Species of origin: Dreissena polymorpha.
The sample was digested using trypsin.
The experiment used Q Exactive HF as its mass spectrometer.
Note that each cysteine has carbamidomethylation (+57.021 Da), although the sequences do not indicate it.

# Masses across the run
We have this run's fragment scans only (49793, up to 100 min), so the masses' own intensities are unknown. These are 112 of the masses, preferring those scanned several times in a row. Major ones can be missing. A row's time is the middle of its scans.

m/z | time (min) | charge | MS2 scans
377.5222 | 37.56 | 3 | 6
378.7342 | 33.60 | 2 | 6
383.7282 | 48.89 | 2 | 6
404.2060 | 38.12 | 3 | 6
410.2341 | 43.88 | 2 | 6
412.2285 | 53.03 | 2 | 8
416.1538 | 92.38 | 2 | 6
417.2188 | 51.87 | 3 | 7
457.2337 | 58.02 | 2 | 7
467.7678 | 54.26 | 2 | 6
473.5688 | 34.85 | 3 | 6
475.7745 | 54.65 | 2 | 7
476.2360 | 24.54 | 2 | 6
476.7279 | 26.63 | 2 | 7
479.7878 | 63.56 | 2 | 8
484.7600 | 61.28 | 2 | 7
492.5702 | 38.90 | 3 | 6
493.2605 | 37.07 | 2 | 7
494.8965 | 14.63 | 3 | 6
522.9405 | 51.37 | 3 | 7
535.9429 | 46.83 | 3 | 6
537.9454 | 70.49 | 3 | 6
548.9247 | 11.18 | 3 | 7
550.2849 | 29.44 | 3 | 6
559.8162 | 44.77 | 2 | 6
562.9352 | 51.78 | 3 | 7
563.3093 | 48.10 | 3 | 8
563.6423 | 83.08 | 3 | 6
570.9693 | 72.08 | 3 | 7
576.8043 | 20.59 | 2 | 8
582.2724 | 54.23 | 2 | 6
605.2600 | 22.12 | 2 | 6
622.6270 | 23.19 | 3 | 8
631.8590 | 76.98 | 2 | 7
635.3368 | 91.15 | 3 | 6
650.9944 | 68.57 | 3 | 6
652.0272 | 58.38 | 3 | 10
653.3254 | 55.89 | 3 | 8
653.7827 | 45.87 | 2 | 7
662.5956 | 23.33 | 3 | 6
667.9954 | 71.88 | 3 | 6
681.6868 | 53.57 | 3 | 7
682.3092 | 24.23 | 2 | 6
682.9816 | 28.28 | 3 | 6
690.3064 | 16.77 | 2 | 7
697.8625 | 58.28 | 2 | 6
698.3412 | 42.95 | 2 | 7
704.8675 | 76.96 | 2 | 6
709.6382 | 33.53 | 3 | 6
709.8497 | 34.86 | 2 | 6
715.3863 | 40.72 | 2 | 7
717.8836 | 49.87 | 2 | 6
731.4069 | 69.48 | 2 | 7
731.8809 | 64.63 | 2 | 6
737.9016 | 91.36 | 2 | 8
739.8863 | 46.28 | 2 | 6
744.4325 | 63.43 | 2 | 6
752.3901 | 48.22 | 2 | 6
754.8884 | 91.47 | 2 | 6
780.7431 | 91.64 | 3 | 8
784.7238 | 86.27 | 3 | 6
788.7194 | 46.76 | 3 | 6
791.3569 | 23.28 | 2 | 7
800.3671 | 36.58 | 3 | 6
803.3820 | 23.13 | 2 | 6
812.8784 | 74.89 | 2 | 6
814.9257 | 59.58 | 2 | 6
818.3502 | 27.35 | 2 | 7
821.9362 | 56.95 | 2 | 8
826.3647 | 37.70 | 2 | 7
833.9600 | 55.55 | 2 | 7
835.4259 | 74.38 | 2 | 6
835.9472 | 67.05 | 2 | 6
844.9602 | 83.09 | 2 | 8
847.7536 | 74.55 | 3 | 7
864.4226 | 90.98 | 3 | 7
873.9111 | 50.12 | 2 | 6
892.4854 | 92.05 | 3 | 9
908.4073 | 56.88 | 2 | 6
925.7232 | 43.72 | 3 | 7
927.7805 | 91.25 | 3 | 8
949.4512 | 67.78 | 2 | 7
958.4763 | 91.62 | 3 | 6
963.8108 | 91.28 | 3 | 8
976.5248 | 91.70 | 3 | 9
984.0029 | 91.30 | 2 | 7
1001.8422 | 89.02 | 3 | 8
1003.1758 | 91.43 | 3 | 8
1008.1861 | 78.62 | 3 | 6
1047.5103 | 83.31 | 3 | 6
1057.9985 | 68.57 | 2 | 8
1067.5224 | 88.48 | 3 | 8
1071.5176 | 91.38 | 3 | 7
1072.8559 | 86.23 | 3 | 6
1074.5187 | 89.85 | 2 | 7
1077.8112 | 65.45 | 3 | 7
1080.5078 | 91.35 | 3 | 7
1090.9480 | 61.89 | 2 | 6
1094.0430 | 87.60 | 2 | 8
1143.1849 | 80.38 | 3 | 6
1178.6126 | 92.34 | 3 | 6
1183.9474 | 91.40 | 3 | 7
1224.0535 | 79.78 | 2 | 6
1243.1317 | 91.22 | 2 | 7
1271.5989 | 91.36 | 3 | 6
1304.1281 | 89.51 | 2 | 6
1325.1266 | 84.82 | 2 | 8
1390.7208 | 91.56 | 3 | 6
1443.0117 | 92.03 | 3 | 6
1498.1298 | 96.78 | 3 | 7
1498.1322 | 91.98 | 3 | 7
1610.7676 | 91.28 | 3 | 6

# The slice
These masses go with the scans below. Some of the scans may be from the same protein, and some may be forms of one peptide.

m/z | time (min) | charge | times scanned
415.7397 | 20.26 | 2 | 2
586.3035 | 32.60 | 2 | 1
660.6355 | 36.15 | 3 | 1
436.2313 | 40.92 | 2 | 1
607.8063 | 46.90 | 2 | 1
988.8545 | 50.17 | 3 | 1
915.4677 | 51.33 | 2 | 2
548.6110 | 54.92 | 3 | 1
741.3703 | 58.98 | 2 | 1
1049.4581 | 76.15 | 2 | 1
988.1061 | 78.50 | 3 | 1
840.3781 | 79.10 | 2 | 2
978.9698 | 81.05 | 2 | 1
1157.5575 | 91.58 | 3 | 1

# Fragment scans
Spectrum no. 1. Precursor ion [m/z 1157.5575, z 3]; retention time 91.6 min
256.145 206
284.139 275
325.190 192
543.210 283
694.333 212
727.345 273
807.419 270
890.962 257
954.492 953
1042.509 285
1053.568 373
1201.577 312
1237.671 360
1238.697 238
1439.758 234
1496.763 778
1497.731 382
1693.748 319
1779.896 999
Assignment: LNKETNEMECTEIVPWGSDALVFLDFVEGK
Chance of being right: 90%
Other contenders: nothing close
Fragment assignments:
256.145	internal-PW-CO
284.139	internal-PW
694.333	y6+
807.419	y7+
954.492	y8+
1053.568	y9+
1237.671	y11+
1439.758	y13+
1496.763	y14+
1779.896	y16+

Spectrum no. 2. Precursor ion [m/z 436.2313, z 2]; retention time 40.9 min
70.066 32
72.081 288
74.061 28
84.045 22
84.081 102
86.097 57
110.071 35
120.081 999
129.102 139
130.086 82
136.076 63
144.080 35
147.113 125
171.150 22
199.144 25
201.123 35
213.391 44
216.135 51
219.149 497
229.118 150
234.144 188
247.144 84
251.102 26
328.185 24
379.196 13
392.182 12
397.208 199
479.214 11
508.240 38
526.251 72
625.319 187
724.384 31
Assignment: FVVEYSK
Chance of being right: 99%
Other contenders: nothing close
Fragment assignments:
72.081	imm(V)
84.045	imm(E-H2O)
84.081	imm(K-NH3)
120.081	imm(F)
129.102	y1-H2O+
130.086	y1-NH3+
136.076	imm(Y)
147.113	y1+
171.150	internal-VV-CO
199.144	internal-VV
201.123	internal-VE-CO
216.135	y2-H2O+
219.149	a2+
229.118	internal-VE
234.144	y2+
247.144	b2+
251.102	internal-YS
328.185	internal-VVE
379.196	y3-H2O+
392.182	internal-VEY
397.208	y3+
479.214	internal-VEYS
508.240	y4-H2O+
526.251	y4+
625.319	y5+
724.384	y6+

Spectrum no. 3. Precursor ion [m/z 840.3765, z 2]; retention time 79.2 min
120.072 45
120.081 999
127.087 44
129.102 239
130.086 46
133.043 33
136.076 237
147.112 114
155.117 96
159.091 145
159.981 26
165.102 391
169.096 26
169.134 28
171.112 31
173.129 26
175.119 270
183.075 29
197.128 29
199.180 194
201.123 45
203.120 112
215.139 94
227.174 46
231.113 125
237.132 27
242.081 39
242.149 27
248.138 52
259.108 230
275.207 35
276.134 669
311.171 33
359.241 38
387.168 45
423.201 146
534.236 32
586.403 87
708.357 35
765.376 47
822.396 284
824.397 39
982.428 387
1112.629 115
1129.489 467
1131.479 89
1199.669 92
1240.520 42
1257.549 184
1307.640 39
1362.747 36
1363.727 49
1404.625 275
Assignment: FQFQFCGGSMMAIR
Chance of being right: 99%
Other contenders: nothing close
Fragment assignments:
120.081	imm(F)
133.043	imm(C(cam))
175.119	y1+
248.138	a2+
259.108	b2-NH3+
276.134	b2+
359.241	y3+
423.201	b3+
534.236	b4-NH3+
708.357	y6+
765.376	y7+
822.396	y8+
982.428	y9+
1129.489	y10+
1240.520	y11-NH3+
1257.549	y11+
1404.625	y12+

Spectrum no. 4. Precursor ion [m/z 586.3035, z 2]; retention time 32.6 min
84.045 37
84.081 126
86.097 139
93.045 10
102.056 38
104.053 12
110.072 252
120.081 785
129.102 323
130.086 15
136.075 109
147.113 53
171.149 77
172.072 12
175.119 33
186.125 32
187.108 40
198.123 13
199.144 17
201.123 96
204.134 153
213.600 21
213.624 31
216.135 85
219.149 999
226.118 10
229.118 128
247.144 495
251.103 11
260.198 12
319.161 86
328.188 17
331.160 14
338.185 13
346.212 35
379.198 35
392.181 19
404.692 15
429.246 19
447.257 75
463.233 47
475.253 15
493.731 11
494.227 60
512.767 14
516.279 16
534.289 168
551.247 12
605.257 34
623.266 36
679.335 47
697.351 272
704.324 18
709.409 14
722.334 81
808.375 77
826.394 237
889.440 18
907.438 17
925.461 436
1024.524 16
Compared with scan 2, this peptide measures about 300.14 Da heavier. The peaks in common include scan 2's b2+ and y1+. Shifted by that mass: scan 2's y2+ to 534.289 (y5+ here), y3+ to 697.351 (y6+ here), y4+ to 826.394 (y7+ here), y5+ to 925.461 (y8+ here), y6+ to 1024.524 (y9+ here).
Assignment: FVVEYSKDGK
Chance of being right: 99%
Other contenders: nothing close
Fragment assignments:
84.045	imm(E-H2O)
84.081	imm(K-NH3)
102.056	imm(E)
120.081	imm(F)
129.102	y1-H2O+
130.086	y1-NH3+
136.075	imm(Y)
147.113	y1+
171.149	internal-VV-CO
186.125	y2-H2O+
187.108	y2-NH3+
198.123	internal-SK-H2O
199.144	internal-VV
201.123	internal-VE-CO
204.134	y2+
216.135	internal-SK
219.149	a2+
229.118	internal-VE
247.144	b2+
251.103	internal-YS
319.161	y3+
328.188	internal-VVE
331.160	internal-SKD
346.212	b3+
379.198	internal-YSK
392.181	internal-VEY
404.692	y7-H2O++
429.246	y4-H2O+
447.257	y4+
463.233	y8++
475.253	b4+
494.227	internal-YSKD
512.767	y9++
516.279	y5-H2O+
534.289	y5+
679.335	y6-H2O+
697.351	y6+
808.375	y7-H2O+
826.394	y7+
925.461	y8+
1024.524	y9+

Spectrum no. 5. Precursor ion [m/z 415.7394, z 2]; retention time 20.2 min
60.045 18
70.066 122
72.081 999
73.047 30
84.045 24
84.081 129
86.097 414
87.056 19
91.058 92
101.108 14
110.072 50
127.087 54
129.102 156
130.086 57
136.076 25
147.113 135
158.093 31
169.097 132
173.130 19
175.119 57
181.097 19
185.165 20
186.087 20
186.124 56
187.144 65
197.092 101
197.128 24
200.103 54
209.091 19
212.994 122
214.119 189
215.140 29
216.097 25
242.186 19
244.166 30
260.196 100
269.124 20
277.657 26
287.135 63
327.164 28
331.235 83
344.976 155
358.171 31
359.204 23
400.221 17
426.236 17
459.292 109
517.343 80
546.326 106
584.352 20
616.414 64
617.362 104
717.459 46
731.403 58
Assignment: VNASGAALK
Chance of being right: 99%
Other contenders: nothing close
Fragment assignments:
60.045	imm(S)
72.081	imm(V)
84.081	imm(K-NH3)
86.097	imm(L/I)
87.056	imm(N)
101.108	imm(K)
129.102	y1-H2O+
130.086	y1-NH3+
147.113	y1+
158.093	internal-NA-CO
186.087	internal-NA
186.124	a2+
197.092	b2-NH3+
200.103	internal-GAA
214.119	b2+
216.097	internal-ASG
242.186	y2-H2O+
260.196	y2+
287.135	internal-ASGA
331.235	y3+
459.292	y5+
546.326	y6+
617.362	y7+
731.403	y8+

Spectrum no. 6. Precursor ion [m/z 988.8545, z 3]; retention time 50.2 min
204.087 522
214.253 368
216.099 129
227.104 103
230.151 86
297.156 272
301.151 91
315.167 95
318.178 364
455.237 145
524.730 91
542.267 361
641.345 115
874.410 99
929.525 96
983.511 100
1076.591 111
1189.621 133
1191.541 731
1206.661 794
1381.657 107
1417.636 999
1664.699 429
Assignment: KTITKDELFTIEDSHPQVQIVSHNGK
Chance of being right: 90%
Other contenders: nothing close
Fragment assignments:
230.151	b2+
301.151	y3-NH3+
318.178	y3+
455.237	y4+
542.267	y5+
641.345	y6+
929.525	b8+
983.511	b17-H2O++
1076.591	b9+
1189.621	y11-NH3+
1206.661	y11+

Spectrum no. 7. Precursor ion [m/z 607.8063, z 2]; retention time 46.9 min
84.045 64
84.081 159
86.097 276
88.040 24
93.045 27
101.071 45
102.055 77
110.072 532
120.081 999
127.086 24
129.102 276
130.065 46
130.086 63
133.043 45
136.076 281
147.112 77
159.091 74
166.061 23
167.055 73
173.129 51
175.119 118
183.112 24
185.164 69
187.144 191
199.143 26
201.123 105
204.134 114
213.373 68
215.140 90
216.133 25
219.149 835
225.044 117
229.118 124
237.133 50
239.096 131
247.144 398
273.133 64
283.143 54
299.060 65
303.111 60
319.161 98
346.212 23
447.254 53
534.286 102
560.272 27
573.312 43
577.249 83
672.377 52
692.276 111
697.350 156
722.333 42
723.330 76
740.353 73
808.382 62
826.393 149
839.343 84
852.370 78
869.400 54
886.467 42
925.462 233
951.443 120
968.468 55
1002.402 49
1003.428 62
Assignment: unidentified

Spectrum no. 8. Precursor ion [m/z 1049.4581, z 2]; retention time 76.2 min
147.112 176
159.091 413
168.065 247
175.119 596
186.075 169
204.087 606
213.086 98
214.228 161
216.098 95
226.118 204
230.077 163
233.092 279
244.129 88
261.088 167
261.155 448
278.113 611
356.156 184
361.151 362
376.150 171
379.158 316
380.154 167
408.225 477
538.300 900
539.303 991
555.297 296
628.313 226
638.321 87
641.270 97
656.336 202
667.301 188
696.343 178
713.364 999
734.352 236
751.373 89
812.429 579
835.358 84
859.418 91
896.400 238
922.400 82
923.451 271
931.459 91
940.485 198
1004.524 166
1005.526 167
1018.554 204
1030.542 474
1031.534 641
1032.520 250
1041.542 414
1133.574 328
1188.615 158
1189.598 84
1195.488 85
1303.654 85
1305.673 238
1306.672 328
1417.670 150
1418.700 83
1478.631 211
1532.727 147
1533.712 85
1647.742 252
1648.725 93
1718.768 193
Assignment: YNTADDDNFTQVGTFFNK selected as M+1
Chance of being right: 80%
Other contenders: YNTADDDN(deam)FTQVGTFFNK (confidence 5%)
Either deamidation, or the instrument picked a heavier isotope.
Fragment assignments (first sequence):
147.112	y1+
244.129	y2-NH3+
261.088	b2-NH3+
261.155	y2+
278.113	b2+
361.151	b3-H2O+
379.158	b3+
408.225	y3+
555.297	y4+
638.321	y5-H2O+
656.336	y5+
696.343	y6-NH3+
713.364	y6+
812.429	y7+
923.451	y8-NH3+
940.485	y8+
1041.542	y9+
1188.615	y10+
1417.670	y12+
1532.727	y13+
1647.742	y14+
1718.768	y15+

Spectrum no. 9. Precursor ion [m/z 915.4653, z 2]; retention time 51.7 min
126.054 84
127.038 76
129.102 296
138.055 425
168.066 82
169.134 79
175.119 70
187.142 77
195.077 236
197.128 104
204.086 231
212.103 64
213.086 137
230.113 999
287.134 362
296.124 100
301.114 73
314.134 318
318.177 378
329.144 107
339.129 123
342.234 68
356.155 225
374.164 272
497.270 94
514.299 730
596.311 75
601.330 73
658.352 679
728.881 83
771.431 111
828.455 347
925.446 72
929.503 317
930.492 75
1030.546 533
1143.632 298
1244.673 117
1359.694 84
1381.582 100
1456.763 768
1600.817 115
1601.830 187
Assignment: TQGSPDTLTTGIGSPVGNK
Chance of being right: 99%
Other contenders: nothing close
Fragment assignments:
129.102	y1-H2O+
169.134	internal-PV-CO
197.128	internal-PV
212.103	b2-H2O+
213.086	b2-NH3+
230.113	b2+
287.134	b3+
296.124	internal-PDT-H2O
314.134	internal-PDT
318.177	y3+
356.155	b4-H2O+
374.164	b4+
497.270	y5-NH3+
514.299	y5+
601.330	y6+
658.352	y7+
728.881	y15++
771.431	y8+
828.455	y9+
929.503	y10+
1030.546	y11+
1143.632	y12+
1244.673	y13+
1359.694	y14+
1456.763	y15+
1600.817	y17+
1601.830	y17+ 13C

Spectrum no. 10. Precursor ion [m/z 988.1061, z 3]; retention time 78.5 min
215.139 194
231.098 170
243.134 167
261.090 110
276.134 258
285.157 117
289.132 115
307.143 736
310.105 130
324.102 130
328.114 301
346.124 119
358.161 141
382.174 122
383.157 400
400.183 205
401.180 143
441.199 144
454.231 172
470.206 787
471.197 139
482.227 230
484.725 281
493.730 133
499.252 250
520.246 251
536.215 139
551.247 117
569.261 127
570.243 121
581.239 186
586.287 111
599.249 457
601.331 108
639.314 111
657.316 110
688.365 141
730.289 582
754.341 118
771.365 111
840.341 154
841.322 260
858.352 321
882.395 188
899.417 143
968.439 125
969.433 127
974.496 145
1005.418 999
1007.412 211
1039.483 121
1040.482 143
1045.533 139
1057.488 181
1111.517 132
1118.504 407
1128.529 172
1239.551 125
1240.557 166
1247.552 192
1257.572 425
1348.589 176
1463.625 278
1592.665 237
Assignment: QGVDVSANQSAAEIEDTEIFQMEYCK
Chance of being right: 99%
Other contenders: nothing close
Fragment assignments:
215.139	internal-EI-CO
231.098	internal-TE
243.134	internal-EI
261.090	internal-ME
276.134	internal-FQ
285.157	b3+
289.132	y2-H2O+
307.143	y2+
324.102	internal-YC
328.114	internal-EDT-H2O
346.124	internal-EDT
358.161	internal-IED
382.174	b4-H2O+
383.157	b4-NH3+
400.183	b4+
401.180	internal-SANQ
470.206	y3+
482.227	b5-NH3+
499.252	b5+
536.215	internal-FQME
551.247	y8-NH3++
569.261	b6-NH3+
581.239	y4-H2O+
586.287	b6+
599.249	y4+
639.314	b7-H2O+
657.316	b7+
730.289	y5+
754.341	b8-NH3+
771.365	b8+
840.341	y6-H2O+
841.322	y6-NH3+
858.352	y6+
882.395	b9-NH3+
899.417	b9+
968.439	b10-H2O+
969.433	b10-NH3+
1005.418	y7+
1039.483	b11-H2O+
1040.482	b11-NH3+
1057.488	b11+
1111.517	b12-NH3+
1118.504	y8+
1128.529	b12+
1239.551	b13-H2O+
1240.557	b13-NH3+
1247.552	y9+
1257.572	b13+
1348.589	y10+
1463.625	y11+
1592.665	y12+

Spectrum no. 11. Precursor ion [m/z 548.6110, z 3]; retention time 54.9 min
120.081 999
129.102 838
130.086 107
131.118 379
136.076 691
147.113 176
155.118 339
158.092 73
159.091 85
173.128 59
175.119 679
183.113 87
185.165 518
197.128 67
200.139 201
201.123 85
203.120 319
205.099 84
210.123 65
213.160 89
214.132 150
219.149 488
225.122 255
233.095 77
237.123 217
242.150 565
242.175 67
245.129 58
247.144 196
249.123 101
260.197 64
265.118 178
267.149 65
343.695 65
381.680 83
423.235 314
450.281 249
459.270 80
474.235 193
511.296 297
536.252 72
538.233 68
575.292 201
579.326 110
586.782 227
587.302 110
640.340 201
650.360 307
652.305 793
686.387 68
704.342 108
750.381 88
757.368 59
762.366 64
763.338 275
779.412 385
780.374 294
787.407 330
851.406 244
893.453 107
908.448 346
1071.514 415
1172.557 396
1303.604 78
Assignment: IQVMTYEEAEKFR
Chance of being right: 99%
Other contenders: nothing close
Fragment assignments:
120.081	imm(F)
136.076	imm(Y)
158.092	y1-NH3+
175.119	y1+
205.099	internal-MT-CO
225.122	b2-NH3+
233.095	internal-MT
237.123	internal-TY-CO
242.150	b2+
265.118	internal-TY
450.281	y3+
579.326	y4+
586.782	y9++
650.360	y5+
652.305	y10++
779.412	y6+
908.448	y7+
1071.514	y8+
1172.557	y9+
1303.604	y10+

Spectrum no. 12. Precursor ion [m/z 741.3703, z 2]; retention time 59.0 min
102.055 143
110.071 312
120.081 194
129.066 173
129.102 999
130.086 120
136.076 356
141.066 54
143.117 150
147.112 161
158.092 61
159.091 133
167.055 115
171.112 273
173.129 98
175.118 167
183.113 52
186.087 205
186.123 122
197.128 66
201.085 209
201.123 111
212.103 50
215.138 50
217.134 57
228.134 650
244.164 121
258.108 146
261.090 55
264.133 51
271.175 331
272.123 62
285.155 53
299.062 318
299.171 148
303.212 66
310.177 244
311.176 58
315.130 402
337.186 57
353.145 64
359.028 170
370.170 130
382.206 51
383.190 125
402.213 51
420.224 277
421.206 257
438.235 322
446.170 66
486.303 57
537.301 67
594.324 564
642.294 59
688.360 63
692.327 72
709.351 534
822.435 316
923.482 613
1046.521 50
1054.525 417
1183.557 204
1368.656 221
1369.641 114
Assignment: IGGAEMTIDGVQYK
Chance of being right: 99%
Other contenders: nothing close
Fragment assignments:
102.055	imm(E)
129.066	internal-GA
129.102	y1-H2O+
130.086	y1-NH3+
136.076	imm(Y)
143.117	a2+
147.112	y1+
171.112	b2+
186.087	internal-GGA
197.128	internal-TI-H2O
201.085	internal-AE
215.138	internal-TI
228.134	b3+
258.108	internal-GAE
261.090	internal-EM
271.175	a4+
272.123	internal-DGV
285.155	internal-GVQ
299.171	b4+
310.177	y2+
315.130	internal-GGAE
420.224	y3-H2O+
421.206	y3-NH3+
438.235	y3+
537.301	y4+
594.324	y5+
642.294	b7-H2O+
692.327	y6-NH3+
709.351	y6+
822.435	y7+
923.482	y8+
1054.525	y9+
1183.557	y10+
1368.656	y13+

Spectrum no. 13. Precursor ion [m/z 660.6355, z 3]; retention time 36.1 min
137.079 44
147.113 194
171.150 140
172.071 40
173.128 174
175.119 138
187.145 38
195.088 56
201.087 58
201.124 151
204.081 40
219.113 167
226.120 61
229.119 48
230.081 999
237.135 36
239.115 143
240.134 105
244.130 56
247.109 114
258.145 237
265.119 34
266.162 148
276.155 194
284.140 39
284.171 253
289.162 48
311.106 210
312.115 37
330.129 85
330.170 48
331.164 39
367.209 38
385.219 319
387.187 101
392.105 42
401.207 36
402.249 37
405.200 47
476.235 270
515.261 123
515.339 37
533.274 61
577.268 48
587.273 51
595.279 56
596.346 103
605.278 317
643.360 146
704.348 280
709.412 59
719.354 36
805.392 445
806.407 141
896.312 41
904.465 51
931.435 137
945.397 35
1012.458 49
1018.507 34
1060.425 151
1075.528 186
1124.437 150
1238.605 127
Assignment: YM(ox)TSDKYGNVTVEAEEK
Chance of being right: 99%
Other contenders: nothing close
Fragment assignments:
147.113	y1+
247.109	b2-CH4SO+
258.145	y2-H2O+
276.155	y2+
311.106	b2+
330.129	internal-EAE
331.164	internal-SDK
387.187	y3-H2O+
405.200	y3+
476.235	y4+
587.273	y5-H2O+
605.278	y5+
704.348	y6+
805.392	y7+
904.465	y8+
1018.507	y9+
1075.528	y10+

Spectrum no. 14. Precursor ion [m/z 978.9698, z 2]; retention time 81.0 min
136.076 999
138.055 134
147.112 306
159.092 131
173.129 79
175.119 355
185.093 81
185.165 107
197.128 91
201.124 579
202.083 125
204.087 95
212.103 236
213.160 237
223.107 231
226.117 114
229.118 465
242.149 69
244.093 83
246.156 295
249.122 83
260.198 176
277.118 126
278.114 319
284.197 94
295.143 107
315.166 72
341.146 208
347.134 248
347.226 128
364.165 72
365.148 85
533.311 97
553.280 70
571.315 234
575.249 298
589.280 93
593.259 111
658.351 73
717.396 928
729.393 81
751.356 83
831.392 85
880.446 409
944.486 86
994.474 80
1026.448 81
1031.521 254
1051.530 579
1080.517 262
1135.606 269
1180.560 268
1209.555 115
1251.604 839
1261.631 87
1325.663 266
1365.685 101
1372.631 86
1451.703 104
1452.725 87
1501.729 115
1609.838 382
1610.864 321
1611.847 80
Assignment: DLYNSIAEGNYPSWSLK
Chance of being right: 99%
Other contenders: nothing close
Fragment assignments:
136.076	imm(Y)
147.112	y1+
159.092	imm(W)
185.093	internal-PS
201.124	a2+
202.083	internal-NS
229.118	b2+
260.198	y2+
278.114	internal-YN
315.166	internal-NSI
347.134	internal-YNS-H2O
347.226	y3+
365.148	internal-YNS
533.311	y4+
575.249	b5-H2O+
593.259	b5+
717.396	y6+
880.446	y7+
1051.530	y9+
1180.560	y10+
1251.604	y11+
1451.703	y13+

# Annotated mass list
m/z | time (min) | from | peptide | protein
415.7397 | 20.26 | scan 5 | VNASGAALK | Fascin (A0A9D4LMM8)
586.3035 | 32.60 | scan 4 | FVVEYSKDGK | Fascin (A0A9D4LMM8)
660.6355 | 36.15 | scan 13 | YM(ox)TSDKYGNVTVEAEEK | Fascin (A0A9D4LMM8)
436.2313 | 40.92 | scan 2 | FVVEYSK | Fascin (A0A9D4LMM8)
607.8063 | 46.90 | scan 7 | not assigned | -
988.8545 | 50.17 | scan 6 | KTITKDELFTIEDSHPQVQIVSHNGK | Fascin (A0A9D4LMM8)
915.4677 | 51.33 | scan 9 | TQGSPDTLTTGIGSPVGNK | Catalase (A0A9D4HWP6)
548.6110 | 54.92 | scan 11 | IQVMTYEEAEKFR | Catalase (A0A9D4HWP6)
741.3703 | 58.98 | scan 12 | IGGAEMTIDGVQYK | Aldose 1-epimerase (A0A9D4KT75)
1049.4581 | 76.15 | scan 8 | YNTADDDNFTQVGTFFNK selected as M+1 (uncertain) | Catalase (A0A9D4HWP6)
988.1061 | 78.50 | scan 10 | QGVDVSANQSAAEIEDTEIFQMEYCK | Fascin (A0A9D4LMM8)
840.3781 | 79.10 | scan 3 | FQFQFCGGSMMAIR | Fascin (A0A9D4LMM8)
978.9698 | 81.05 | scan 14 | DLYNSIAEGNYPSWSLK | Catalase (A0A9D4HWP6)
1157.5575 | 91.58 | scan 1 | LNKETNEMECTEIVPWGSDALVFLDFVEGK | Fascin (A0A9D4LMM8)

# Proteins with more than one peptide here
- Scans 1, 2, 3, 4, 5, 6, 10 and 13: 8 peptides of Fascin (DPMN_023724, A0A9D4LMM8). These scans cover residues 37-45, 70-86, 92-101, 156-185, 244-269, 275-300 and 451-464 of its 494 residues.
- Scans 8, 9, 11 and 14: 4 peptides of Catalase (DPMN_042143, A0A9D4HWP6). These scans cover residues 17-35, 261-290 and 430-447 of its 510 residues.